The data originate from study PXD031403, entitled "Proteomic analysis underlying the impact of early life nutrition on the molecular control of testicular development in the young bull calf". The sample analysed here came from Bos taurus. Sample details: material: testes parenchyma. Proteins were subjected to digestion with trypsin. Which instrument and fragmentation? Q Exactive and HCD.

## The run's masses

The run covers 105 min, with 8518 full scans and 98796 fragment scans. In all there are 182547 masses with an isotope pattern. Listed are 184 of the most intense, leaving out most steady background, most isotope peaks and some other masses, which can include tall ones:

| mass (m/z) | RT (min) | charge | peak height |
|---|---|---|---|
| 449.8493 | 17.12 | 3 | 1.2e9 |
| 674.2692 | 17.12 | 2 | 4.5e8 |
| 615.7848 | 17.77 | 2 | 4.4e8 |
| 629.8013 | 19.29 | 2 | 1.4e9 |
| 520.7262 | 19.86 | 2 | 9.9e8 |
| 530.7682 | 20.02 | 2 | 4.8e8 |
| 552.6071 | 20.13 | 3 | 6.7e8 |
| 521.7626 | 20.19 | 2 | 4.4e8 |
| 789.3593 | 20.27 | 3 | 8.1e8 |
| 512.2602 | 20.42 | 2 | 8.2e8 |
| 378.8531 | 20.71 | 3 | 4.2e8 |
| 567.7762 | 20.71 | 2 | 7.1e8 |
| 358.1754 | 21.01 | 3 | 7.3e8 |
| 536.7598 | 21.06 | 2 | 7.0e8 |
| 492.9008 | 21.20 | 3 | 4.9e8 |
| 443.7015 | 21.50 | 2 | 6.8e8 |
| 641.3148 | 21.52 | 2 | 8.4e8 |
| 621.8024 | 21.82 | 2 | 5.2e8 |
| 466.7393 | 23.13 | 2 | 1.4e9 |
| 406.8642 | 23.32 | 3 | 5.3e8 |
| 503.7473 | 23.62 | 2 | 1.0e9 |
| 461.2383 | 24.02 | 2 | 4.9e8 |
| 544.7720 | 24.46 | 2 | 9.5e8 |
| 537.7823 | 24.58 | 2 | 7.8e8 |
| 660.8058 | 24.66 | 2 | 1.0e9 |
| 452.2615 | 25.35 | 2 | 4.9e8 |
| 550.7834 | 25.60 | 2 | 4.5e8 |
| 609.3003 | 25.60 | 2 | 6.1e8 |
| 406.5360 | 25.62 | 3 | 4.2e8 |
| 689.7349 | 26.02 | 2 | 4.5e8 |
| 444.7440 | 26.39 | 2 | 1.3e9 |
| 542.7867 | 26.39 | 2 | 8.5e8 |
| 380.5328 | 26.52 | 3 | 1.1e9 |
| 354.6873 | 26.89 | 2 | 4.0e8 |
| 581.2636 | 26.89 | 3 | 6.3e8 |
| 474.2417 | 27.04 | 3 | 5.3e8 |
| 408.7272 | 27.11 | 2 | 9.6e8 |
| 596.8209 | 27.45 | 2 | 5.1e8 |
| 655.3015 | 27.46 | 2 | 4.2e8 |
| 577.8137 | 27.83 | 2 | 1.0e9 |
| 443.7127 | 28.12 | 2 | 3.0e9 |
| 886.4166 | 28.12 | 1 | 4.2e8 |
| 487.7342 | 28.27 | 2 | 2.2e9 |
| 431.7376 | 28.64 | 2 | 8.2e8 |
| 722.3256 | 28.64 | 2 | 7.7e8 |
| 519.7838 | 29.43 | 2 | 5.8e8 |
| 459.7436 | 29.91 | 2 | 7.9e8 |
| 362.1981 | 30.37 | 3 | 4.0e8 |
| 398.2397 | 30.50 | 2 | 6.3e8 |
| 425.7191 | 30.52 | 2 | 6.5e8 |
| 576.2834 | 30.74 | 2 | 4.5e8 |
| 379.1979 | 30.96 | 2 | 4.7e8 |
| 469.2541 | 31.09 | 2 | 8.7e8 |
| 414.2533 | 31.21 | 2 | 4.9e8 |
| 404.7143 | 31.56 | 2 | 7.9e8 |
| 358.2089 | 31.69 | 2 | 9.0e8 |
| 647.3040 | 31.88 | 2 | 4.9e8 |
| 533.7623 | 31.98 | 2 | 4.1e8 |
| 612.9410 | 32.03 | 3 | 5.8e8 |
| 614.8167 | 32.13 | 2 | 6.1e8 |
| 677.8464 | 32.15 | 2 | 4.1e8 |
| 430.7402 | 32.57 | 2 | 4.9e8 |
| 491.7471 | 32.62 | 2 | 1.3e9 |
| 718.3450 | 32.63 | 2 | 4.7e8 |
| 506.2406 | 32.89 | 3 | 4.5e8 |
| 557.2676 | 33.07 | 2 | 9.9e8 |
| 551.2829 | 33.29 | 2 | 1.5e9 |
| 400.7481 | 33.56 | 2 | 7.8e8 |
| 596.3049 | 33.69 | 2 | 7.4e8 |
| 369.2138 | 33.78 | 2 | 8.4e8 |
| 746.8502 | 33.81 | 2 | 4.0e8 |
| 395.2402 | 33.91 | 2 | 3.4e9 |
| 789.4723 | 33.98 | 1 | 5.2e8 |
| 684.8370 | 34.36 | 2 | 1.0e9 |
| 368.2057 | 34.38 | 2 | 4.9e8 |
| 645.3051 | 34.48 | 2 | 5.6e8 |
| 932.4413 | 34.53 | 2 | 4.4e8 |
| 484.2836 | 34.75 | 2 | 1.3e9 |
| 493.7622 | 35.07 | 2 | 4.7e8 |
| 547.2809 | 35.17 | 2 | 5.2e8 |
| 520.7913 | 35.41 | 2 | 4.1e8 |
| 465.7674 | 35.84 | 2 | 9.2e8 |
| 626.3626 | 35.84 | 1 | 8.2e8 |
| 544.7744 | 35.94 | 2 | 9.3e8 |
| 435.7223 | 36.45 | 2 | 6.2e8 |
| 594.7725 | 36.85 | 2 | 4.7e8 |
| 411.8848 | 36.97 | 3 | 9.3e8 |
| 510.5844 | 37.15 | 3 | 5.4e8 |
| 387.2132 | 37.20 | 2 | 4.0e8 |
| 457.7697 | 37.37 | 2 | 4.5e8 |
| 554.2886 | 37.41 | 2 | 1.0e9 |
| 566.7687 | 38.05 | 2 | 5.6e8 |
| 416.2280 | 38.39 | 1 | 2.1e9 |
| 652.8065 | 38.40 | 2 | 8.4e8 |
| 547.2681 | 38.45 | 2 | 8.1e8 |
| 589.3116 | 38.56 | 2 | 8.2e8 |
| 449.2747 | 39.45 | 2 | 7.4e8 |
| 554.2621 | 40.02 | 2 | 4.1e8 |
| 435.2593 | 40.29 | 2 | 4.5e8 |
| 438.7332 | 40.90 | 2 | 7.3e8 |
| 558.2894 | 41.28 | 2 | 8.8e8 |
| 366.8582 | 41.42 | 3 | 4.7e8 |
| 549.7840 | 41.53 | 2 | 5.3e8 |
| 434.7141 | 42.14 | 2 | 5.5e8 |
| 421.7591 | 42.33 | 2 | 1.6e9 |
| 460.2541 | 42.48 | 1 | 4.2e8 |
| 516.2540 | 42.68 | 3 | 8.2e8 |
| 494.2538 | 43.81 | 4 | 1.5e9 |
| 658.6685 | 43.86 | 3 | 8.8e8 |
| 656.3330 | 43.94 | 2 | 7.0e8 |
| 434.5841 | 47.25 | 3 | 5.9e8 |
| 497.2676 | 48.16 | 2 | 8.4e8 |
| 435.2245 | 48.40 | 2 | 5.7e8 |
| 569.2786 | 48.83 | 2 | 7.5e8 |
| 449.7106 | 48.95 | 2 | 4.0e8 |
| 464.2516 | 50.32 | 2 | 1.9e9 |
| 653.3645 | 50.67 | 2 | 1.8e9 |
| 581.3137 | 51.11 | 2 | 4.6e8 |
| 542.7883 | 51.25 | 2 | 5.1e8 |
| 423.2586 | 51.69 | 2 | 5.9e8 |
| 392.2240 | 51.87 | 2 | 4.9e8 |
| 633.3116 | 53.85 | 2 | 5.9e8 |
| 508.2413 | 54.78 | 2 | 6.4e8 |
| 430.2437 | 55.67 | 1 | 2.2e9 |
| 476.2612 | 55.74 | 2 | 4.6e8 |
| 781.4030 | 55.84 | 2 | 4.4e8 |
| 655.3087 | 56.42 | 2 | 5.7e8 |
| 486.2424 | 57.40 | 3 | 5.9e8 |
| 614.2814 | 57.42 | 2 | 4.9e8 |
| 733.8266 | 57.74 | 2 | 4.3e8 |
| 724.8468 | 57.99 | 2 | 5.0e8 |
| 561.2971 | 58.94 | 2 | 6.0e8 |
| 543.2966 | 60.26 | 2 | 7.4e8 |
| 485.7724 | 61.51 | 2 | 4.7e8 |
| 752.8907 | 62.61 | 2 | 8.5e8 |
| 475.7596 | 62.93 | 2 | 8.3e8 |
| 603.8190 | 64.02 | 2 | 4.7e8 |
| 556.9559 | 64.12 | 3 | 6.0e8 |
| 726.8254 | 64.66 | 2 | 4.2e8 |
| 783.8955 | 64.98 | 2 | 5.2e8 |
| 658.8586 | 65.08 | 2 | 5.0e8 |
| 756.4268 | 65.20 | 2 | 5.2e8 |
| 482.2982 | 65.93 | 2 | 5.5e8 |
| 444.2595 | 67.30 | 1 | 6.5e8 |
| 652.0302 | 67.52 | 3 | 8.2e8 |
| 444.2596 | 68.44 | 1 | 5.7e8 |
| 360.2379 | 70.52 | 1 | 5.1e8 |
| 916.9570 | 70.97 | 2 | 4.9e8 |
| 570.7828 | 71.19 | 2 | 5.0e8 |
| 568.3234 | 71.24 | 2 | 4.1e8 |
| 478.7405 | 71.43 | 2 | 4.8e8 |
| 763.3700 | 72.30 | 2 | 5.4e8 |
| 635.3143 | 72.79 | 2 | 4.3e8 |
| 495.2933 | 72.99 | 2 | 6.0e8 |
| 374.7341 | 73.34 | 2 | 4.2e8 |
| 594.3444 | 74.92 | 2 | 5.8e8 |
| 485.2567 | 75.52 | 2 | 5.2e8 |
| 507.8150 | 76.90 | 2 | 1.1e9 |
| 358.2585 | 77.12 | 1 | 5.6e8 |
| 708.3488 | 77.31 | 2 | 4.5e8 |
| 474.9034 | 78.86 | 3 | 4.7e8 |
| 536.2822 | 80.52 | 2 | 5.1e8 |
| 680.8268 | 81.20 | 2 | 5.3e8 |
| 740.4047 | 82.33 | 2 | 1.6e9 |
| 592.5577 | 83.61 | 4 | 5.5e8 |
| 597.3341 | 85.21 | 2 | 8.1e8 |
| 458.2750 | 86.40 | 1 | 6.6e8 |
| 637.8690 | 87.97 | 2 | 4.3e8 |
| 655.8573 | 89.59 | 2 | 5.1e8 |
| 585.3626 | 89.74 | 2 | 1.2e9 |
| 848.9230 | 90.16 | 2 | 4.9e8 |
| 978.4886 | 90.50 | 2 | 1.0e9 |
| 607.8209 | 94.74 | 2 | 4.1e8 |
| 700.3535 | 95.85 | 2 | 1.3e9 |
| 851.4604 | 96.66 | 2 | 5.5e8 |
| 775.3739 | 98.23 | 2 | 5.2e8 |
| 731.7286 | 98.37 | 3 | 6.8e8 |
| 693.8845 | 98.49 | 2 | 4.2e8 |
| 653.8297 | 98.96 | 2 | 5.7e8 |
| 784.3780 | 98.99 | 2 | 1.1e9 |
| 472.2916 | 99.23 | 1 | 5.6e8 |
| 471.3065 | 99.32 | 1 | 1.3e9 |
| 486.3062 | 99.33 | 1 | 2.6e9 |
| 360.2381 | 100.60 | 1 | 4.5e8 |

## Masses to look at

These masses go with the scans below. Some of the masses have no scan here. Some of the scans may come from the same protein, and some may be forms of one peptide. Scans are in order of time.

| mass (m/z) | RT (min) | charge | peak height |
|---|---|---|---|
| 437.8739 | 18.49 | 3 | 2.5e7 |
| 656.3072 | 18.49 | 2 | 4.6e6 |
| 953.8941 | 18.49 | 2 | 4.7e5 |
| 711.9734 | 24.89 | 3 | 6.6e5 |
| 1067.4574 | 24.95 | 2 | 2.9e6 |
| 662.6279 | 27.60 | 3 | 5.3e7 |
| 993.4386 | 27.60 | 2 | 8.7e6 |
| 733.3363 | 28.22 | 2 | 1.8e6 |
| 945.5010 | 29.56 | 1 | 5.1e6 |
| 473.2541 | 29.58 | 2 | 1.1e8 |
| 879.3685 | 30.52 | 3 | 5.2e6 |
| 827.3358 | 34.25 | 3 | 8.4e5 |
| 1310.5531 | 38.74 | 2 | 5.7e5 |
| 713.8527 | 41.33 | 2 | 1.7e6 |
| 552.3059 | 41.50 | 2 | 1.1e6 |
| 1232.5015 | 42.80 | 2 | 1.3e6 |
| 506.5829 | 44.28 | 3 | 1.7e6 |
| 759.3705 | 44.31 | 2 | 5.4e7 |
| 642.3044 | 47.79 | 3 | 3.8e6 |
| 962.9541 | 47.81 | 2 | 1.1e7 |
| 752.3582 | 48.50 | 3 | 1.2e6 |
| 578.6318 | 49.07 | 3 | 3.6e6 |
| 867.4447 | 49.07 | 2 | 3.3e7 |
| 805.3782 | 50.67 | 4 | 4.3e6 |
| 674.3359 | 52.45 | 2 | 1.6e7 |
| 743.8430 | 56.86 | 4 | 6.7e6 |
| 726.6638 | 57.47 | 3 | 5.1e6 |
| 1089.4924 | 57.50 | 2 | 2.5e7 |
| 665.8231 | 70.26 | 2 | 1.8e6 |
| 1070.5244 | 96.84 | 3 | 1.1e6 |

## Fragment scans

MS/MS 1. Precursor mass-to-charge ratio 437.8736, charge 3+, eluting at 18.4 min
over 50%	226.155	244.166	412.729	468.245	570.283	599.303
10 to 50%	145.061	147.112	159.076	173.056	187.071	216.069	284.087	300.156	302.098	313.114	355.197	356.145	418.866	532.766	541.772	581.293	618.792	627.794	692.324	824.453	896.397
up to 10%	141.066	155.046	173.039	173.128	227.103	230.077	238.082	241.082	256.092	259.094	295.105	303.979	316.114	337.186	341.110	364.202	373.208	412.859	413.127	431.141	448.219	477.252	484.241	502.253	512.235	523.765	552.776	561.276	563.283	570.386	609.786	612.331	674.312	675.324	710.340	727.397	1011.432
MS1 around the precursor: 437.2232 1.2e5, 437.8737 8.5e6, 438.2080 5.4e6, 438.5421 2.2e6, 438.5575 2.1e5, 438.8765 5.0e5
Shortlist:
- GN(deam)GEEPKPEEPK, 0.99
Explained peaks: [(570.283, "y(10)²⁺"), (244.166, "y(2)"), (599.303, "y(5)"), (468.245, "y(8)-H2O²⁺"), (412.729, "y(7)²⁺"), (226.155, "y(2)-H2O"), (173.056, "b(2)"), (581.293, "y(5)-H2O"), (824.453, "y(7)"), (418.866, "y(11)³⁺"), (187.071, "internal-GE"), (284.087, "internal-N(deam)GE-H2O"), (356.145, "internal-EEP"), (627.794, "y(11)²⁺"), (145.061, "a(2)"), (355.197, "y(3)-H2O"), (618.792, "y(11)-H2O²⁺"), (532.766, "y(9)-H2O²⁺"), (300.156, "y(5)²⁺"), (541.772, "y(9)²⁺"), (159.076, "internal-GE-CO"), (302.098, "internal-N(deam)GE"), (147.112, "y(1)"), (341.110, "b(4)-H2O"), (227.103, "internal-EP"), (241.082, "internal-EE-H2O"), (431.141, "internal-N(deam)GEE"), (259.094, "internal-EE"), (477.252, "y(8)²⁺"), (364.202, "y(6)²⁺"), (561.276, "y(10)-H2O²⁺"), (727.397, "y(6)"), (373.208, "y(3)"), (230.077, "b(3)"), (484.241, "y(4)-H2O"), (316.114, "internal-GEE"), (155.046, "b(2)-H2O"), (502.253, "y(4)")]

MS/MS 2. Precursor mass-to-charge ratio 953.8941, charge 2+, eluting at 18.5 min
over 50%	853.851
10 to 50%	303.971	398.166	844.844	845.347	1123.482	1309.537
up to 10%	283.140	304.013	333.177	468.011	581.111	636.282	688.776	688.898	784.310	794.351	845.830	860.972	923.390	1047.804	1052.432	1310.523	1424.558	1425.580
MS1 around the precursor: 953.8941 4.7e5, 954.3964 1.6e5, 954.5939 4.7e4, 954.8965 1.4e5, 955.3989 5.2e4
Shortlist:
- EAPGQDGEAEEGTTSDGEK, 0.99
Explained peaks: [(853.851, "y(17)²⁺"), (398.166, "internal-PGQD"), (845.347, "y(17)-NH3²⁺"), (844.844, "y(17)-H2O²⁺"), (1123.482, "y(11)"), (1309.537, "y(13)"), (333.177, "y(3)"), (283.140, "internal-PGQ"), (1424.558, "y(14)"), (794.351, "y(8)"), (923.390, "y(9)"), (784.310, "b(8)"), (1052.432, "y(10)"), (636.282, "y(6)")]

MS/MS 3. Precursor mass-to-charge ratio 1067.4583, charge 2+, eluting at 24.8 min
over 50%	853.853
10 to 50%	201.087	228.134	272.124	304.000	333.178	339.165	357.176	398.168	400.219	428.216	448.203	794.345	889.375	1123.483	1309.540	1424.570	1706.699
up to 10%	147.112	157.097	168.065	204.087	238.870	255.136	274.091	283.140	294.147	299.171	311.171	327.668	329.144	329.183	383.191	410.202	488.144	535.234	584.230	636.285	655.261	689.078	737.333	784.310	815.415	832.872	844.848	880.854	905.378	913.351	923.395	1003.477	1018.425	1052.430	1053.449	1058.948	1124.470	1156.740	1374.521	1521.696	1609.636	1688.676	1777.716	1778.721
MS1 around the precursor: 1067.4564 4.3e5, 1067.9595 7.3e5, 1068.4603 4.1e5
Relative to scan 2, the neutral mass is about 227.13 Da heavier. Shared peaks include that scan's y(6), y(8), y(9), y(10), y(11), y(13), y(14) and y(17)²⁺.
Shortlist:
- GVAEAPGQDGEAEEGTTSDGEK, 0.99
Explained peaks: [(853.853, "y(17)²⁺"), (1706.699, "y(17)"), (889.375, "y(18)²⁺"), (1309.540, "y(13)"), (333.178, "y(3)"), (201.087, "internal-AE"), (272.124, "internal-AEA"), (1123.483, "y(11)"), (428.216, "b(5)"), (398.168, "internal-PGQD"), (794.345, "y(8)"), (400.219, "a(5)"), (228.134, "b(3)"), (339.165, "b(4)-H2O"), (1424.570, "y(14)"), (448.203, "y(4)"), (357.176, "b(4)"), (410.202, "b(5)-H2O"), (535.234, "y(5)"), (636.285, "y(6)"), (1609.636, "y(16)"), (1052.430, "y(10)"), (1688.676, "y(17)-H2O"), (923.395, "y(9)"), (844.848, "y(17)-H2O²⁺"), (1778.721, "y(18) 13C"), (283.140, "internal-PGQ"), (1058.948, "precursor-NH3²⁺"), (584.230, "internal-PGQDGE"), (329.183, "a(4)"), (880.854, "y(18)-NH3²⁺"), (147.112, "y(1)"), (655.261, "y(13)²⁺"), (1777.716, "y(18)"), (737.333, "y(7)"), (157.097, "b(2)"), (905.378, "y(9)-H2O")]

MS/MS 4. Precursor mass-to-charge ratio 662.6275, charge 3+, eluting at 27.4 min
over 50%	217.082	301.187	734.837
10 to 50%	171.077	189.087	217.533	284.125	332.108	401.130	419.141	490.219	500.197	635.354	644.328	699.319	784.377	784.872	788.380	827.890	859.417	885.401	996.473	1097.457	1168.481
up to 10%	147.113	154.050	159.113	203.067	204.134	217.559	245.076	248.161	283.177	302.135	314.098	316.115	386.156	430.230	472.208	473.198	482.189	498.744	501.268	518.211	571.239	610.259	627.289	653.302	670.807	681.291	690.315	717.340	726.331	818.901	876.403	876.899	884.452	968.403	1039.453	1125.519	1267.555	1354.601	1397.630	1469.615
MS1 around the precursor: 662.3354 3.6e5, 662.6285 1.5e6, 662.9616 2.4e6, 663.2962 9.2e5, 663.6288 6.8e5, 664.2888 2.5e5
Shortlist:
- SEDSVAGSGAEHAASEAEPGK, 0.99
Explained peaks: [(734.837, "y(16)²⁺"), (301.187, "y(3)"), (217.082, "b(2)"), (699.319, "y(15)²⁺"), (189.087, "a(2)"), (885.401, "y(19)²⁺"), (332.108, "b(3)"), (401.130, "b(4)-H2O"), (784.872, "y(17)²⁺ 13C"), (784.377, "y(17)²⁺"), (419.141, "b(4)"), (827.890, "y(18)²⁺"), (500.197, "b(5)-H2O"), (859.417, "y(9)"), (788.380, "y(8)"), (284.125, "internal-EPG"), (996.473, "y(10)"), (627.289, "y(13)²⁺"), (204.134, "y(2)"), (670.807, "y(14)²⁺"), (147.113, "y(1)"), (876.899, "y(19)-H2O²⁺ 13C"), (717.340, "y(7)"), (314.098, "b(3)-H2O"), (203.067, "internal-DS"), (302.135, "internal-DSV"), (1125.519, "y(11)"), (876.403, "y(19)-H2O²⁺"), (283.177, "y(3)-H2O"), (430.230, "y(4)"), (726.331, "y(16)-NH3²⁺"), (501.268, "y(5)"), (690.315, "y(15)-H2O²⁺"), (245.076, "internal-ED"), (498.744, "y(10)²⁺"), (571.239, "b(6)-H2O"), (1397.630, "y(15)"), (518.211, "b(5)")]

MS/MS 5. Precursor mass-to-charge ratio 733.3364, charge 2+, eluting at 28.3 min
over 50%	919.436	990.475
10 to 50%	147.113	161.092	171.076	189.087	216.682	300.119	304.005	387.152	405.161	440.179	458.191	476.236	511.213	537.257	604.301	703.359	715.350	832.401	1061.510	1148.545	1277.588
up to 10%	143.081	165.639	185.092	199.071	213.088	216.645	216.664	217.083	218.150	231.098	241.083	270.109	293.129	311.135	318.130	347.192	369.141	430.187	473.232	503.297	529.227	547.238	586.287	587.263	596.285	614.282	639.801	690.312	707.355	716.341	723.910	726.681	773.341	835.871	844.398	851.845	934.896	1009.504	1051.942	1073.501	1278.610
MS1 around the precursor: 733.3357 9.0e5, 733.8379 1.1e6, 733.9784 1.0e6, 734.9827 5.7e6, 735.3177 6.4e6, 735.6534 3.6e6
Shortlist:
- STESAASEVQEEAK, 0.99
Explained peaks: [(990.475, "y(9)"), (919.436, "y(8)"), (1148.545, "y(11)"), (1061.510, "y(10)"), (300.119, "b(3)-H2O"), (171.076, "b(2)-H2O"), (832.401, "y(7)"), (703.359, "y(6)"), (189.087, "b(2)"), (147.113, "y(1)"), (458.191, "b(5)-H2O"), (1277.588, "y(12)"), (387.152, "b(4)-H2O"), (476.236, "y(4)"), (405.161, "b(4)"), (161.092, "a(2)"), (143.081, "internal-AA"), (218.150, "y(2)"), (547.238, "b(6)"), (347.192, "y(3)"), (213.088, "internal-TE-H2O"), (318.130, "b(3)"), (217.083, "internal-ES"), (231.098, "internal-TE"), (529.227, "b(6)-H2O"), (199.071, "internal-ES-H2O"), (586.287, "y(5)-H2O"), (587.263, "y(5)-NH3")]

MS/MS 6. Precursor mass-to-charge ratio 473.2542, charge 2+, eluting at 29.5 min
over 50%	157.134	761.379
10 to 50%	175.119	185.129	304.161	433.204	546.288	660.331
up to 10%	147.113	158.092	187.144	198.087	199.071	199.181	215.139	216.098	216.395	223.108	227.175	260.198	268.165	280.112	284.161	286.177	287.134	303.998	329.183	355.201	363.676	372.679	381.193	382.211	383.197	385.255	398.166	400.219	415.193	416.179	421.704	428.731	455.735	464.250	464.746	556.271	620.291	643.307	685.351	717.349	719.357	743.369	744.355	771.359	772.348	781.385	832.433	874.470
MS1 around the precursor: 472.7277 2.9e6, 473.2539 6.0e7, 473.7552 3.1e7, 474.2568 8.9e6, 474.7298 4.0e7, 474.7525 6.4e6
Shortlist:
- AITNIEER, 0.99
Explained peaks: [(761.379, "y(6)"), (157.134, "a(2)"), (660.331, "y(5)"), (185.129, "b(2)"), (433.204, "y(3)"), (546.288, "y(4)"), (304.161, "y(2)"), (175.119, "y(1)"), (216.098, "internal-TN"), (643.307, "y(5)-NH3"), (744.355, "y(6)-NH3"), (464.250, "precursor-H2O²⁺"), (372.679, "y(6)-NH3²⁺"), (428.731, "y(7)-H2O²⁺"), (286.177, "b(3)"), (215.139, "internal-IT"), (329.183, "internal-ITN"), (743.369, "y(6)-H2O"), (415.193, "y(3)-H2O"), (187.144, "internal-IT-CO"), (381.193, "y(6)²⁺"), (400.219, "b(4)"), (874.470, "y(7)"), (158.092, "y(1)-NH3"), (416.179, "y(3)-NH3"), (198.087, "internal-TN-H2O"), (268.165, "b(3)-H2O"), (287.134, "y(2)-NH3"), (382.211, "b(4)-H2O")]

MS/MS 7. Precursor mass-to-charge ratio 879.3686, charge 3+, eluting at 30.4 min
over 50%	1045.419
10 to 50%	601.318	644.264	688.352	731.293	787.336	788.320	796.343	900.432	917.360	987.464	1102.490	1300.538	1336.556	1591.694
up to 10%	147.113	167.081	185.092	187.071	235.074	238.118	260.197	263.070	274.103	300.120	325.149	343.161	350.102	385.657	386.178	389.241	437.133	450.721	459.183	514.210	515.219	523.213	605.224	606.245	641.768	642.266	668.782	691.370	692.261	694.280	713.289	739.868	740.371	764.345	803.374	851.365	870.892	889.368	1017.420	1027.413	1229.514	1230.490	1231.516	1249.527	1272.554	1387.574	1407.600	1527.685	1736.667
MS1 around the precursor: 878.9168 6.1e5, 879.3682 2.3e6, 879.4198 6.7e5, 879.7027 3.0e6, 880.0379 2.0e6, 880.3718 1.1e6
Shortlist:
- RGGDEESGEQPSASM(ox)DSPDSPDELK, 0.99
Explained peaks: [(1045.419, "b(10)"), (900.432, "y(8)"), (917.360, "b(9)"), (796.343, "y(15)²⁺"), (601.318, "y(5)"), (987.464, "y(9)"), (1102.490, "y(10)"), (688.352, "y(6)"), (788.320, "b(8)"), (1591.694, "y(15)"), (1336.556, "y(12)"), (1300.538, "b(13)"), (644.264, "b(6)"), (731.293, "b(7)"), (787.336, "y(15)-H2O²⁺"), (459.183, "b(9)²⁺"), (1017.420, "a(10)"), (260.197, "y(2)"), (450.721, "y(8)²⁺"), (605.224, "internal-PSASM(ox)D"), (1272.554, "a(13)"), (1249.527, "y(11)"), (1229.514, "b(12)"), (187.071, "internal-GE"), (147.113, "y(1)"), (606.245, "b(12)-H2O²⁺"), (523.213, "b(10)²⁺"), (386.178, "b(4)"), (185.092, "internal-PS"), (350.102, "internal-SM(ox)D"), (167.081, "internal-PS-H2O"), (515.219, "b(5)"), (1407.600, "y(13)"), (437.133, "internal-SM(ox)DS"), (642.266, "b(13)-NH3²⁺"), (851.365, "y(16)-H2O²⁺"), (668.782, "y(12)²⁺"), (764.345, "y(15)-CH4SO²⁺"), (235.074, "internal-SM(ox)"), (803.374, "y(7)"), (641.768, "b(13)-H2O²⁺"), (385.657, "b(8)-H2O²⁺"), (274.103, "internal-ESG"), (300.120, "internal-DSP"), (389.241, "y(3)"), (1231.516, "y(11)-H2O"), (1736.667, "b(17)"), (343.161, "internal-PSAS"), (1027.413, "b(10)-H2O"), (713.289, "b(7)-H2O"), (263.070, "internal-M(ox)D"), (1387.574, "b(14)"), (1527.685, "y(15)-CH4SO"), (514.210, "b(10)-H2O²⁺"), (889.368, "a(9)")]

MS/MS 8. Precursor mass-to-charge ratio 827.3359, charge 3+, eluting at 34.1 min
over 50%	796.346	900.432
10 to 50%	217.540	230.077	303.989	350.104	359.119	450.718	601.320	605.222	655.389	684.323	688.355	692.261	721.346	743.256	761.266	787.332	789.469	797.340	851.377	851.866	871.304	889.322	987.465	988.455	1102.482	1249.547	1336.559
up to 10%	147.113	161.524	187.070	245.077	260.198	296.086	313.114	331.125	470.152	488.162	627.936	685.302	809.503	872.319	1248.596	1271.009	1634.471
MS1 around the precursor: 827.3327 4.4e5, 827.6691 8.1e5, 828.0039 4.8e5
Compared with scan 7, the neutral mass is about 156.10 Da lighter. Recurring here: scan 7's y(6), y(8), y(8)²⁺, y(9), y(10), y(11), y(12) and y(15)²⁺. Moved by the same mass: scan 7's b(4) to 230.077 (b(3) here), b(5) to 359.119 (b(4) here), b(6) to 488.162 (b(5) here), b(9) to 761.266 (b(8) here), b(10) to 889.322 (b(9) here).
Shortlist:
- GGDEESGEQPSASM(ox)DSPDSPDELK, 0.99
Explained peaks: [(900.432, "y(8)"), (796.346, "y(15)²⁺"), (688.355, "y(6)"), (1102.482, "y(10)"), (601.320, "y(5)"), (450.718, "y(8)²⁺"), (605.222, "internal-PSASM(ox)D"), (987.465, "y(9)"), (889.322, "b(9)"), (871.304, "b(9)-H2O"), (743.256, "b(8)-H2O"), (761.266, "b(8)"), (787.332, "y(15)-H2O²⁺"), (1249.547, "y(11)"), (359.119, "b(4)"), (851.866, "y(16)-NH3²⁺"), (350.104, "internal-SM(ox)D"), (851.377, "y(16)-H2O²⁺"), (230.077, "b(3)"), (1336.559, "y(12)"), (245.077, "internal-DE"), (147.113, "y(1)"), (488.162, "b(5)"), (331.125, "a(4)"), (260.198, "y(2)"), (470.152, "b(5)-H2O"), (187.070, "internal-GE")]

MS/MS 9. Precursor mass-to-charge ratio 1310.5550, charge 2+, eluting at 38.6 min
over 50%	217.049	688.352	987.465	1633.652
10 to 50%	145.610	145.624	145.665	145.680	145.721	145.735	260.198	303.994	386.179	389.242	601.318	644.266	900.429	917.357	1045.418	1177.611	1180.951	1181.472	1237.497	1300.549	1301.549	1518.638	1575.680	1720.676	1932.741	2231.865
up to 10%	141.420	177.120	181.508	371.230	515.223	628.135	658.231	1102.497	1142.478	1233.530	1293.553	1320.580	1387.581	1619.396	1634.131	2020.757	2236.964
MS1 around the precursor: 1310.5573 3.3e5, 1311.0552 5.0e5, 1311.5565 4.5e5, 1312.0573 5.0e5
Relative to scan 7, the neutral mass is about 15.99 Da lighter. Recurring here: scan 7's b(14), y(2), y(3), y(5), y(6), y(8), y(9) and y(10). Shifted by that mass: that scan's b(17) to 1720.676, y(11) to 1233.530, y(12) to 1320.580, y(15) to 1575.680.
Shortlist:
- RGGDEESGEQPSASMDSPDSPDELK, 0.99
Explained peaks: [(987.465, "y(9)"), (688.352, "y(6)"), (1633.652, "b(16)"), (1932.741, "b(19)"), (1045.418, "b(10)"), (1301.549, "precursor-H2O²⁺"), (386.179, "b(4)"), (917.357, "b(9)"), (389.242, "y(3)"), (601.318, "y(5)"), (900.429, "y(8)"), (1575.680, "y(15)"), (1720.676, "b(17)"), (644.266, "b(6)"), (260.198, "y(2)"), (2231.865, "b(22)"), (1300.549, "b(13)"), (1237.497, "b(24)²⁺"), (1518.638, "b(15)"), (1180.951, "b(23)²⁺"), (371.230, "y(3)-H2O"), (1233.530, "y(11)"), (1387.581, "b(14)"), (1320.580, "y(12)"), (1102.497, "y(10)"), (1142.478, "b(11)"), (515.223, "b(5)")]

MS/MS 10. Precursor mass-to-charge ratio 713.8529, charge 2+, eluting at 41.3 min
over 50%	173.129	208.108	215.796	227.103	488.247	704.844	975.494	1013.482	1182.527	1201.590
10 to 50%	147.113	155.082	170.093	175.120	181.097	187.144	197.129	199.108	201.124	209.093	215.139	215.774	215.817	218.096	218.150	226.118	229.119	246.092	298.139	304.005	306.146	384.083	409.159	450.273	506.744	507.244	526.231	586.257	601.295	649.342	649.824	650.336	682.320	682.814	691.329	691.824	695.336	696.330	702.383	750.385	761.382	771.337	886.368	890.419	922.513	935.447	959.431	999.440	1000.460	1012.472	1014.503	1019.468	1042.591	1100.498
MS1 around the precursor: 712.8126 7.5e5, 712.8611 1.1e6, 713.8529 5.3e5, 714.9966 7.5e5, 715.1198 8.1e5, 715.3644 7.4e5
Shortlist:
- QPPEPQANDVGFK, 0.99
Explained peaks: [(975.494, "y(9)"), (704.844, "precursor-H2O²⁺"), (208.108, "b(2)-H2O"), (1201.590, "y(11)"), (488.247, "y(9)²⁺"), (147.113, "y(1)"), (750.385, "y(7)"), (450.273, "y(4)"), (209.093, "b(2)-NH3"), (226.118, "b(2)"), (649.824, "y(12)²⁺"), (601.295, "y(11)²⁺"), (306.146, "b(3)-NH3"), (526.231, "internal-PQAND"), (959.431, "b(9)-H2O")]

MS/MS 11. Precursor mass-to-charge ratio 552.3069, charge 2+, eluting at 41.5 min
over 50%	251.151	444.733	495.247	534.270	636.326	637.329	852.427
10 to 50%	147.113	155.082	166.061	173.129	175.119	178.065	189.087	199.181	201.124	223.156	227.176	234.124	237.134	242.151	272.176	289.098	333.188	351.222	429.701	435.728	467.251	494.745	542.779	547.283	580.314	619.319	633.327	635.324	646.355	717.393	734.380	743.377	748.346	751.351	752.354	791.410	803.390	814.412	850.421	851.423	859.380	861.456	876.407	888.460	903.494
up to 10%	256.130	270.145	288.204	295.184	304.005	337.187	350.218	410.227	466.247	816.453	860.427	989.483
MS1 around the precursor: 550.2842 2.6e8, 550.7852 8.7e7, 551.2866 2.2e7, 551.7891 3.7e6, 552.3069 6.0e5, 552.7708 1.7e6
Shortlist:
- TVSVAVVDGTR, 0.90
Explained peaks: [(903.494, "y(9)"), (173.129, "a(2)"), (717.393, "y(7)"), (201.124, "b(2)"), (333.188, "y(3)"), (646.355, "y(6)"), (175.119, "y(1)"), (547.283, "y(5)"), (816.453, "y(8)"), (270.145, "b(3)-H2O")]

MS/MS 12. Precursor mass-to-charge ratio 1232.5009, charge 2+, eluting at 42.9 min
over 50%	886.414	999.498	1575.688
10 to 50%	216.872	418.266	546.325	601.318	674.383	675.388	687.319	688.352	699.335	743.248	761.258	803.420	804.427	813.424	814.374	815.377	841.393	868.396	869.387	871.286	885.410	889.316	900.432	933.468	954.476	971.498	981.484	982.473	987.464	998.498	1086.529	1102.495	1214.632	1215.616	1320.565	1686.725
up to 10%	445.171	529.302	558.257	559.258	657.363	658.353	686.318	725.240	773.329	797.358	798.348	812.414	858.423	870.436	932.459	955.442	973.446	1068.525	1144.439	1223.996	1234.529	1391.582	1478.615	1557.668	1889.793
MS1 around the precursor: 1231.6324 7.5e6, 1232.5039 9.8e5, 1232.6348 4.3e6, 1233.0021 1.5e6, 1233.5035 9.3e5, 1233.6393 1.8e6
Against scan 8, this peptide measures about 16.00 Da lighter. Recurring here: that scan's b(8), b(9), y(5), y(6), y(8), y(9) and y(10). Moved by the same mass: that scan's y(12) to 1320.565.
Shortlist:
- GGDEESGEQPSASMDSPDSPDELK, 0.90
Explained peaks: [(1575.688, "y(15)"), (900.432, "y(8)"), (889.316, "b(9)"), (688.352, "y(6)"), (1320.565, "y(12)"), (987.464, "y(9)"), (601.318, "y(5)"), (1102.495, "y(10)"), (761.258, "b(8)"), (1686.725, "y(16)-NH3"), (743.248, "b(8)-H2O"), (1144.439, "b(12)"), (1889.793, "y(18)"), (1557.668, "y(15)-H2O"), (1223.996, "precursor-NH3²⁺")]

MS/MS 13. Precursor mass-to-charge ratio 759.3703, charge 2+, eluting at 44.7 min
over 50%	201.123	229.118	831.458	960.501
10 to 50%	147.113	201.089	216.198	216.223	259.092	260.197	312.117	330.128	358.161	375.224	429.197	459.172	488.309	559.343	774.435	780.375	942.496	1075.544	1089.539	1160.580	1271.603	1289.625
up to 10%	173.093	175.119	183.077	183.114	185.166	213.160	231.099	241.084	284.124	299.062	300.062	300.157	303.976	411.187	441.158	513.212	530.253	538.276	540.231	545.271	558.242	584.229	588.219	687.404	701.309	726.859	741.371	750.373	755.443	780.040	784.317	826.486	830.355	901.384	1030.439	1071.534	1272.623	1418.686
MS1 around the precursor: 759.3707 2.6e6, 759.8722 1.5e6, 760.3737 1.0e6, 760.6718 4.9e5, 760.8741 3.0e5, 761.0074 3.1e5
Shortlist:
- VEEAEEGSQALDLK, 0.99
Explained peaks: [(229.118, "b(2)"), (831.458, "y(8)"), (201.123, "a(2)"), (960.501, "y(9)"), (1160.580, "y(11)"), (1089.539, "y(10)"), (1289.625, "y(12)"), (358.161, "b(3)"), (375.224, "y(3)"), (260.197, "y(2)"), (330.128, "internal-EEA"), (559.343, "y(5)"), (259.092, "internal-EE"), (429.197, "b(4)"), (312.117, "internal-EEA-H2O"), (774.435, "y(7)"), (488.309, "y(4)"), (147.113, "y(1)"), (201.089, "internal-EA"), (459.172, "internal-EEAE"), (1271.603, "y(12)-H2O"), (942.496, "y(9)-H2O"), (1071.534, "y(10)-H2O"), (241.084, "internal-EE-H2O"), (558.242, "b(5)"), (687.404, "y(6)"), (1030.439, "b(10)"), (183.077, "internal-EA-H2O"), (300.157, "internal-ALD"), (750.373, "precursor-H2O²⁺"), (540.231, "b(5)-H2O"), (545.271, "y(10)²⁺"), (173.093, "internal-EA-CO"), (231.099, "internal-EE-CO"), (411.187, "b(4)-H2O")]

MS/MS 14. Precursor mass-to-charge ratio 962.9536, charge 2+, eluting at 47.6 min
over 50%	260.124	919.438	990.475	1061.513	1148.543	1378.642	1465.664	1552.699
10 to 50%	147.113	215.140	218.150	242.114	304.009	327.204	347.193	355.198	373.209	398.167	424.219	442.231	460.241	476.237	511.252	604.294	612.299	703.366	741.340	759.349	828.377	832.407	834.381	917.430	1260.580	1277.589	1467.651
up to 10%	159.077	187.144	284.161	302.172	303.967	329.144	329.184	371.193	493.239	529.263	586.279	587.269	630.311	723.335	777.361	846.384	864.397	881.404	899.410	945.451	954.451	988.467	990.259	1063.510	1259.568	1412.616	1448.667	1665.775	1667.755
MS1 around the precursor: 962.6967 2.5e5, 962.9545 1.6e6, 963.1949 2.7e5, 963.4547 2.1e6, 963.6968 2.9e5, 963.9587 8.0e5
Against scan 5, this peptide measures about 459.23 Da heavier. Recurring here: scan 5's y(4), y(6), y(7), y(8), y(9), y(10), y(11) and y(12). Shifted by that mass: scan 5's b(3) to 777.361 (b(8) here), b(4) to 864.397 (b(9) here).
Shortlist:
- SATLSSTESAASEVQEEAK, 0.99
Explained peaks: [(1148.543, "y(11)"), (990.475, "y(9)"), (919.438, "y(8)"), (1465.664, "y(14)"), (1552.699, "y(15)"), (260.124, "b(3)"), (1061.513, "y(10)"), (1378.642, "y(13)"), (242.114, "b(3)-H2O"), (355.198, "b(4)-H2O"), (1277.589, "y(12)"), (604.294, "y(5)"), (703.366, "y(6)"), (442.231, "b(5)-H2O"), (476.237, "y(4)"), (832.407, "y(7)"), (460.241, "b(5)"), (218.150, "y(2)"), (759.349, "b(8)-H2O"), (373.209, "b(4)"), (347.193, "y(3)"), (147.113, "y(1)"), (1260.580, "y(12)-H2O 13C"), (215.140, "internal-TL"), (917.430, "b(10)-H2O"), (159.077, "b(2)"), (587.269, "y(5)-NH3"), (586.279, "y(5)-H2O"), (187.144, "internal-TL-CO"), (529.263, "b(6)-H2O"), (1259.568, "y(12)-H2O"), (988.467, "b(11)-H2O"), (630.311, "b(7)-H2O"), (1665.775, "y(16)"), (302.172, "internal-TLS"), (846.384, "b(9)-H2O"), (864.397, "b(9)"), (329.184, "y(3)-H2O"), (284.161, "internal-TLS-H2O"), (777.361, "b(8)")]

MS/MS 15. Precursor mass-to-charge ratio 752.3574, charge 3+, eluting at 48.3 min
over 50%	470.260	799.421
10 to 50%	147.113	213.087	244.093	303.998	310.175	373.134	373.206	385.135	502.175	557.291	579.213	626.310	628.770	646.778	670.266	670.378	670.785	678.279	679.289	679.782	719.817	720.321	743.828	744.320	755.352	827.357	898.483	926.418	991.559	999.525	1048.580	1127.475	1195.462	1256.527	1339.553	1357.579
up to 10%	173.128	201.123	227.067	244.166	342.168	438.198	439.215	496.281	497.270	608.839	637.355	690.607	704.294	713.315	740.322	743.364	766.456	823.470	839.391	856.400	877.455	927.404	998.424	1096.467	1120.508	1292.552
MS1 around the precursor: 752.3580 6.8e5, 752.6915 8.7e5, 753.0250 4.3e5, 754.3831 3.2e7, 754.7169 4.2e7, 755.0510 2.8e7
Shortlist:
- DQEEPKAEAEETVELSPPEK, 0.99
Explained peaks: [(470.260, "y(4)"), (799.421, "y(7)"), (557.291, "y(5)"), (244.093, "b(2)"), (679.289, "b(12)²⁺"), (147.113, "y(1)"), (670.378, "y(6)"), (898.483, "y(8)"), (670.785, "b(12)-NH3²⁺"), (999.525, "y(9)"), (373.134, "b(3)"), (502.175, "b(4)"), (1339.553, "b(12)-H2O"), (626.310, "internal-PKAEAE"), (720.321, "b(13)-NH3²⁺"), (719.817, "b(13)-H2O²⁺"), (1127.475, "b(10)"), (373.206, "y(3)"), (1357.579, "b(12)"), (1256.527, "b(11)"), (628.770, "b(11)²⁺"), (998.424, "b(9)"), (927.404, "b(8)"), (173.128, "internal-TV-CO"), (201.123, "internal-TV"), (227.067, "b(2)-NH3"), (497.270, "internal-PKAEA"), (877.455, "y(16)²⁺")]

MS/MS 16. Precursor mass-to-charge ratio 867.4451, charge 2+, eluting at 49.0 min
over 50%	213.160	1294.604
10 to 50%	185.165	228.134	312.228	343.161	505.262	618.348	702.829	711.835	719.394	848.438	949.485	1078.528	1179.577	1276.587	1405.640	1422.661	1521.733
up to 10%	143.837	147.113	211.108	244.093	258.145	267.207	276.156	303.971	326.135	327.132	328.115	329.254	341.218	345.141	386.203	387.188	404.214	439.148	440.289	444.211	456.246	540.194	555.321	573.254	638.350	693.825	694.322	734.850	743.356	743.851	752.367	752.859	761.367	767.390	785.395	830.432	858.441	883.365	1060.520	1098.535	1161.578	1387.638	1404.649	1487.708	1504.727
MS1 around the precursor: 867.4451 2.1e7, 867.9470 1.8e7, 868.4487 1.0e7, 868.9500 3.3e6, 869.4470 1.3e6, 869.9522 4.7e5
Shortlist:
- VLVQDTETETLTQEK, 0.99
Explained peaks: [(213.160, "b(2)"), (1294.604, "y(11)"), (185.165, "a(2)"), (1422.661, "y(12)"), (1179.577, "y(10)"), (949.485, "y(8)"), (505.262, "y(4)"), (228.134, "internal-VQ"), (1078.528, "y(9)"), (1405.640, "y(12)-NH3"), (702.829, "y(12)-H2O²⁺"), (1521.733, "y(13)"), (719.394, "y(6)"), (312.228, "b(3)"), (848.438, "y(7)"), (343.161, "internal-VQD"), (618.348, "y(5)"), (1276.587, "y(11)-H2O"), (711.835, "y(12)²⁺"), (404.214, "y(3)"), (244.093, "internal-QD"), (276.156, "y(2)"), (1404.649, "y(12)-H2O"), (752.859, "y(13)-NH3²⁺"), (761.367, "y(13)²⁺"), (752.367, "y(13)-H2O²⁺"), (440.289, "b(4)"), (341.218, "internal-LVQ"), (387.188, "y(3)-NH3"), (147.113, "y(1)"), (258.145, "y(2)-H2O"), (1060.520, "y(9)-H2O"), (386.203, "y(3)-H2O"), (456.246, "internal-LVQD"), (444.211, "internal-VQDT"), (345.141, "internal-QDT"), (1098.535, "b(10)-H2O"), (327.132, "internal-QDT-H2O"), (767.390, "b(7)-H2O"), (638.350, "b(6)-H2O"), (858.441, "precursor-H2O²⁺"), (830.432, "y(7)-H2O")]

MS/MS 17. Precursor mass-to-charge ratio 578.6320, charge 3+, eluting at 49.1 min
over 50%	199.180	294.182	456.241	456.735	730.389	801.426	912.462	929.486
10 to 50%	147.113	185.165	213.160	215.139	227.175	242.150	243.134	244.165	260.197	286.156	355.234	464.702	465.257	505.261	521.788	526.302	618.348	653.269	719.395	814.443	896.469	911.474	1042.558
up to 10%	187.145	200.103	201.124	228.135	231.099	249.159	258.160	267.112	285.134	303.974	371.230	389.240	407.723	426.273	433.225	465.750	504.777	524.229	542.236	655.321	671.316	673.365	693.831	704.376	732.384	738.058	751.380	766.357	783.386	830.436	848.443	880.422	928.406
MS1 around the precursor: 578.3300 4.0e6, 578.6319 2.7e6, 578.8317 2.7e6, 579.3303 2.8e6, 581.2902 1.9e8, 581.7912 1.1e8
The same neutral mass as scan 16, at another charge and at about the same time. The peaks in common include that scan's b(2), y(1), y(4), y(5), y(6) and y(7).
Shortlist:
- VLVQDTETETLTQEK, 0.90
Explained peaks: [(505.261, "y(4)"), (719.395, "y(6)"), (185.165, "a(2)"), (147.113, "y(1)"), (213.160, "b(2)"), (618.348, "y(5)"), (848.443, "y(7)")]

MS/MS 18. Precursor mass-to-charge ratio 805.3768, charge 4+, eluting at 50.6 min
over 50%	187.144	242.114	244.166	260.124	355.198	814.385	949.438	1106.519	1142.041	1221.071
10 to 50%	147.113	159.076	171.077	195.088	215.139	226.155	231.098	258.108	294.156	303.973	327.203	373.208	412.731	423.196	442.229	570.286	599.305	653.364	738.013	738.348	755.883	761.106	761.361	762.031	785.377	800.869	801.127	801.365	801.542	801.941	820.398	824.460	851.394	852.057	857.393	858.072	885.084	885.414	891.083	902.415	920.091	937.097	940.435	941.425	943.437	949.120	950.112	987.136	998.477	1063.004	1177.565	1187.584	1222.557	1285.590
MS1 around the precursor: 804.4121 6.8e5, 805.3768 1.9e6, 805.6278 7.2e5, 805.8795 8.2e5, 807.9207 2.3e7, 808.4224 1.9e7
Shortlist:
- SATLSSTESAASEVQEEAKGN(deam)GEEPKPEEPK via the M+1 peak, 0.90
Explained peaks: [(260.124, "b(3)"), (242.114, "b(3)-H2O"), (244.166, "y(2)"), (1142.041, "y(21)²⁺"), (1106.519, "y(20)²⁺"), (1221.071, "y(23)²⁺"), (355.198, "b(4)-H2O"), (187.144, "internal-TL-CO"), (814.385, "y(23)³⁺"), (920.091, "y(26)³⁺"), (891.083, "y(25)³⁺"), (159.076, "b(2)"), (824.460, "y(7)"), (998.477, "y(18)²⁺"), (857.393, "y(24)³⁺"), (1177.565, "y(22)²⁺"), (599.305, "y(5)"), (785.377, "y(22)³⁺"), (215.139, "internal-TL"), (1063.004, "y(19)²⁺"), (1222.557, "b(13)"), (570.286, "y(10)²⁺"), (738.348, "y(20)³⁺ 13C"), (801.127, "precursor-NH3⁴⁺ 13C"), (442.229, "b(5)-H2O"), (1285.590, "y(24)²⁺"), (373.208, "b(4)"), (940.435, "y(17)-NH3²⁺"), (800.869, "precursor-NH3⁴⁺"), (412.731, "y(7)²⁺"), (738.013, "y(20)³⁺"), (231.098, "internal-TE"), (820.398, "y(15)²⁺"), (226.155, "y(2)-H2O"), (147.113, "y(1)"), (258.108, "internal-QE"), (755.883, "y(14)²⁺")]

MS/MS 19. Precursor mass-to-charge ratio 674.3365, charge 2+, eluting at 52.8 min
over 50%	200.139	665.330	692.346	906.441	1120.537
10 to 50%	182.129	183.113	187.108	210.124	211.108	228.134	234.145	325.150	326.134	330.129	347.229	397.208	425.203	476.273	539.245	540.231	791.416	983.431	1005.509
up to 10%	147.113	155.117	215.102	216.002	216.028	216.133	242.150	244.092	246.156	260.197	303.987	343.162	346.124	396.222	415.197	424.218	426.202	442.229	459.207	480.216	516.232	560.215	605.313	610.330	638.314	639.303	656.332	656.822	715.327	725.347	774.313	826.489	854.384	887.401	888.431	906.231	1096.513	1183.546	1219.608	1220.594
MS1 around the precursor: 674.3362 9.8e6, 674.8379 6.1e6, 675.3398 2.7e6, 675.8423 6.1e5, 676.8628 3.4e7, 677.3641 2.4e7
Shortlist:
- QVDVDVSEELSK, 0.99
Explained peaks: [(665.330, "precursor-H2O²⁺"), (906.441, "y(8)"), (1120.537, "y(10)"), (692.346, "y(6)"), (200.139, "a(2)"), (791.416, "y(7)"), (326.134, "b(3)-NH3"), (234.145, "y(2)"), (187.108, "internal-VS"), (228.134, "b(2)"), (540.231, "b(5)-NH3"), (1005.509, "y(9)"), (425.203, "b(4)-NH3"), (347.229, "y(3)"), (330.129, "internal-DVD"), (325.150, "b(3)-H2O"), (211.108, "b(2)-NH3"), (210.124, "b(2)-H2O"), (476.273, "y(4)"), (539.245, "b(5)-H2O"), (983.431, "b(9)-H2O"), (147.113, "y(1)"), (215.102, "internal-VD"), (605.313, "y(5)"), (343.162, "b(3)"), (656.332, "b(6)"), (424.218, "b(4)-H2O"), (1096.513, "b(10)-H2O"), (638.314, "b(6)-H2O"), (346.124, "internal-SEE"), (888.431, "y(8)-H2O"), (639.303, "b(6)-NH3"), (1219.608, "y(11)"), (216.133, "y(2)-H2O"), (854.384, "b(8)-H2O"), (1183.546, "b(11)-H2O"), (442.229, "b(4)"), (725.347, "b(7)-H2O"), (459.207, "internal-SEEL")]

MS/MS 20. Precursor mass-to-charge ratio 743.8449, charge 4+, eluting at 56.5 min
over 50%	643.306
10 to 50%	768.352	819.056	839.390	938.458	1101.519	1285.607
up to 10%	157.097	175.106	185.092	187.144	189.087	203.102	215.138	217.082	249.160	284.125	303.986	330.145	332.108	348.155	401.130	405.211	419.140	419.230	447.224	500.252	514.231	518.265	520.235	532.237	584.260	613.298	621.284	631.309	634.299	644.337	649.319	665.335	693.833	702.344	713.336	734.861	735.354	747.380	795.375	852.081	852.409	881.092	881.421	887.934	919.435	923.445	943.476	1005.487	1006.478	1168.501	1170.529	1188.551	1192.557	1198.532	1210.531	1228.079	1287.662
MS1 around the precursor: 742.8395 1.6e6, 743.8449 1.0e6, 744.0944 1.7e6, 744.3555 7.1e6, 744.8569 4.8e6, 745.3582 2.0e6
Against scan 4, this peptide measures about 986.49 Da heavier. Shared peaks include that scan's b(2), b(3) and b(4). Moved by the same mass, divided by the ion's charge: that scan's y(3) to 1287.662 (y(11) here), y(15)²⁺ to 1192.557 (y(23)²⁺ here), y(16)²⁺ to 1228.079 (y(24)²⁺ here).
Shortlist:
- SEDSVAGSGAEHAASEAEPGKEESWVSIR, 0.90
Explained peaks: [(819.056, "y(24)³⁺"), (644.337, "y(11)²⁺"), (795.375, "y(23)³⁺"), (217.082, "b(2)"), (189.087, "a(2)"), (852.409, "y(15)²⁺"), (919.435, "y(27)³⁺"), (881.421, "y(26)³⁺ 13C"), (332.108, "b(3)"), (852.081, "y(25)³⁺"), (1005.487, "y(8)"), (401.130, "b(4)-H2O"), (1287.662, "y(11)"), (1192.557, "y(23)²⁺"), (923.445, "y(17)²⁺"), (881.092, "y(26)³⁺"), (887.934, "y(16)²⁺"), (419.140, "b(4)"), (1228.079, "y(24)²⁺")]

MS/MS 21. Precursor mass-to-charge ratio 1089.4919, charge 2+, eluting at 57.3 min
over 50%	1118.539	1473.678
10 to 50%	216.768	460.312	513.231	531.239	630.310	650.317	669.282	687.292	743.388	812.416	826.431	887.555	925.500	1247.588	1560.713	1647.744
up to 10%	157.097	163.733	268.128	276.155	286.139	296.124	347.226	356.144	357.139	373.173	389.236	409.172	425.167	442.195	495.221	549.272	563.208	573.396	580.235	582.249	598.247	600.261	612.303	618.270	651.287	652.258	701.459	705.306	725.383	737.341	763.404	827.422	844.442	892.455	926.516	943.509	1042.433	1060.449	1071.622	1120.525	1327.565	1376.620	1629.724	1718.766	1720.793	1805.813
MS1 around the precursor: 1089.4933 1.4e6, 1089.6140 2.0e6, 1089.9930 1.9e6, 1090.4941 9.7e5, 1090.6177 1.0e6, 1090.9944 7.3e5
Shortlist:
- GVESSASSPEEPEEITC(cam)LEK, 0.99
Explained peaks: [(1473.678, "y(12)"), (1118.539, "y(9)"), (1647.744, "y(14)"), (1560.713, "y(13)"), (650.317, "y(5)"), (687.292, "b(8)-H2O"), (1247.588, "y(10)"), (513.231, "b(6)-H2O"), (531.239, "b(6)"), (705.306, "b(8)"), (1718.766, "y(15)"), (600.261, "b(7)-H2O"), (737.341, "y(12)²⁺"), (157.097, "b(2)"), (442.195, "b(5)-H2O"), (763.404, "y(6)"), (618.270, "b(7)"), (549.272, "y(4)"), (1376.620, "y(11)"), (1060.449, "b(11)"), (373.173, "b(4)"), (356.144, "internal-PEE"), (892.455, "y(7)"), (389.236, "y(3)"), (286.139, "b(3)"), (1042.433, "b(11)-H2O"), (1629.724, "b(16)"), (268.128, "b(3)-H2O"), (276.155, "y(2)"), (1805.813, "y(16)")]

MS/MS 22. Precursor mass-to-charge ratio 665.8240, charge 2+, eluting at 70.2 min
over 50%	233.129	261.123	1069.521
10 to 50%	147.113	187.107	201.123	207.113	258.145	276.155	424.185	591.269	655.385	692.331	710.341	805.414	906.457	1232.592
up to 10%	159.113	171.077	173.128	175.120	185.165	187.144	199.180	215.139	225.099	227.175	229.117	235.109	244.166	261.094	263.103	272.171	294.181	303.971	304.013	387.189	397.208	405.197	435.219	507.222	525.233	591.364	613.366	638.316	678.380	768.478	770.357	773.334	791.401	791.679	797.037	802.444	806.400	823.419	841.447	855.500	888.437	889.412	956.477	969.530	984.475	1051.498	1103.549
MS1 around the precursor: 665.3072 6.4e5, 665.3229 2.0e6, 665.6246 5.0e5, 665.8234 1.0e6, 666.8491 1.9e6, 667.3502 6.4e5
Shortlist:
- PYYTLTWEEK via the M+1 peak, 0.90
Explained peaks: [(233.129, "a(2)"), (1069.521, "y(8)"), (261.123, "b(2)"), (906.457, "y(7)"), (1232.592, "y(9)"), (692.331, "y(5)"), (805.414, "y(6)"), (591.269, "y(4)"), (147.113, "y(1)"), (424.185, "b(3)"), (258.145, "y(2)-H2O"), (276.155, "y(2)"), (1051.498, "y(8)-H2O"), (187.144, "internal-TL-CO"), (387.189, "y(3)-H2O"), (405.197, "y(3)"), (215.139, "internal-TL"), (525.233, "b(4)"), (507.222, "b(4)-H2O"), (888.437, "y(7)-H2O"), (638.316, "b(5)")]

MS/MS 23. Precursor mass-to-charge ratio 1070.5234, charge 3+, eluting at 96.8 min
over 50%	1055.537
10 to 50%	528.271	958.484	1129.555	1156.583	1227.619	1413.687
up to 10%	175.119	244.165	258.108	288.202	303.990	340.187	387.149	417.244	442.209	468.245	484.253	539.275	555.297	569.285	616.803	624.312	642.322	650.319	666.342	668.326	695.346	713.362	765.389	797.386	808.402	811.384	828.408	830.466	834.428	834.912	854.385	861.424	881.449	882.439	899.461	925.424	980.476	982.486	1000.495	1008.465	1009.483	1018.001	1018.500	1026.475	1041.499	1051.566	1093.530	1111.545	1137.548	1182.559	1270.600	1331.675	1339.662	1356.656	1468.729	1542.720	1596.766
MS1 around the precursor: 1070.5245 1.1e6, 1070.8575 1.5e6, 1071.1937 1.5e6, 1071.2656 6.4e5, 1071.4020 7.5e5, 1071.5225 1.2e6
Shortlist:
- APSWISASVTEPLEQAEGEATPPSEEVLER, 0.99
Explained peaks: [(1055.537, "y(9)"), (528.271, "y(9)²⁺"), (1156.583, "y(10)"), (1129.555, "b(11)"), (1227.619, "y(11)"), (958.484, "y(8)"), (1413.687, "y(13)"), (468.245, "internal-PLEQ"), (1111.545, "b(11)-H2O"), (668.326, "internal-PLEQAE"), (555.297, "b(5)"), (881.449, "b(9)-H2O"), (175.119, "y(1)"), (899.461, "b(9)"), (713.362, "b(7)"), (258.108, "internal-EQ"), (442.209, "b(4)"), (982.486, "b(10)-H2O"), (1356.656, "y(12)"), (484.253, "internal-PSWI"), (340.187, "internal-EPL"), (642.322, "b(6)"), (624.312, "b(6)-H2O"), (1542.720, "y(14)"), (1596.766, "b(15)"), (417.244, "y(3)"), (1000.495, "b(10)"), (861.424, "y(7)"), (695.346, "b(7)-H2O"), (1468.729, "b(14)"), (387.149, "internal-AEGE")]

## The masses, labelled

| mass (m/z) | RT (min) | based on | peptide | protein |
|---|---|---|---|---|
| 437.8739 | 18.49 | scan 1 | GN(deam)GEEPKPEEPK | AKAP12 |
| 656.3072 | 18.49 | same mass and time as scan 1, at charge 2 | GN(deam)GEEPKPEEPK | AKAP12 |
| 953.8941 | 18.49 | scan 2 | EAPGQDGEAEEGTTSDGEK | AKAP12 |
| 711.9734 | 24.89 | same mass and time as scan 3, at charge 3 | GVAEAPGQDGEAEEGTTSDGEK | AKAP12 |
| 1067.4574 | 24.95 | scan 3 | GVAEAPGQDGEAEEGTTSDGEK | AKAP12 |
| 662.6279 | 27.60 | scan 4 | SEDSVAGSGAEHAASEAEPGK | AKAP12 |
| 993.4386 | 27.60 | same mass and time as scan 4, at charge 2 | SEDSVAGSGAEHAASEAEPGK | AKAP12 |
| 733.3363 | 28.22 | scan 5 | STESAASEVQEEAK | AKAP12 |
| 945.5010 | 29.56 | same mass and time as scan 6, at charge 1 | AITNIEER | AKAP12 |
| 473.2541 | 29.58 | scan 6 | AITNIEER | AKAP12 |
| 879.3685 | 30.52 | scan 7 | RGGDEESGEQPSASM(ox)DSPDSPDELK | AKAP12 |
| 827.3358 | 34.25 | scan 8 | GGDEESGEQPSASM(ox)DSPDSPDELK | AKAP12 |
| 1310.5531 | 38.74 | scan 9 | RGGDEESGEQPSASMDSPDSPDELK | AKAP12 |
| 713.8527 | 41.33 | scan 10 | QPPEPQANDVGFK | AKAP12 |
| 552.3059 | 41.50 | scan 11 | TVSVAVVDGTR | AKAP12 |
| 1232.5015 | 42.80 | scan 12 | GGDEESGEQPSASMDSPDSPDELK | AKAP12 |
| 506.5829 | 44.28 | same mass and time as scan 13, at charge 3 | VEEAEEGSQALDLK | AKAP12 |
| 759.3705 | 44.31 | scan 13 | VEEAEEGSQALDLK | AKAP12 |
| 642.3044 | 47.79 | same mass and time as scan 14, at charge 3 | SATLSSTESAASEVQEEAK | AKAP12 |
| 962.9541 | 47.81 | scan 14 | SATLSSTESAASEVQEEAK | AKAP12 |
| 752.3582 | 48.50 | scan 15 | DQEEPKAEAEETVELSPPEK | AKAP12 |
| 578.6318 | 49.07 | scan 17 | VLVQDTETETLTQEK | AKAP12 |
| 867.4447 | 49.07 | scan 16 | VLVQDTETETLTQEK | AKAP12 |
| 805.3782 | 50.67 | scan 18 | SATLSSTESAASEVQEEAKGN(deam)GEEPKPEEPK via the M+1 peak | AKAP12 |
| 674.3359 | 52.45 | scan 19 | QVDVDVSEELSK | AKAP12 |
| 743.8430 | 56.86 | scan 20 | SEDSVAGSGAEHAASEAEPGKEESWVSIR | AKAP12 |
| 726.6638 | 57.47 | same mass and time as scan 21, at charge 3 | GVESSASSPEEPEEITC(cam)LEK | AKAP12 |
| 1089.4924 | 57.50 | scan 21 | GVESSASSPEEPEEITC(cam)LEK | AKAP12 |
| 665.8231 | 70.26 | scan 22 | PYYTLTWEEK via the M+1 peak | - |
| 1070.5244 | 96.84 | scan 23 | APSWISASVTEPLEQAEGEATPPSEEVLER | AKAP12 |

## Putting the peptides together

- Scans 1, 2, 3, 4, 5, 6, 7, 8, 9, 10, 11, 12, 13, 14, 15, 16, 17, 18, 19, 20, 21 and 23: 19 peptides of A-kinase anchoring protein 12 (AKAP12, A0A3Q1MSB2). These scans cover residues 147-159, 400-419, 510-576, 615-645, 755-783, 851-862, 867-915, 1041-1054 and 1063-1077 of its 1740 residues.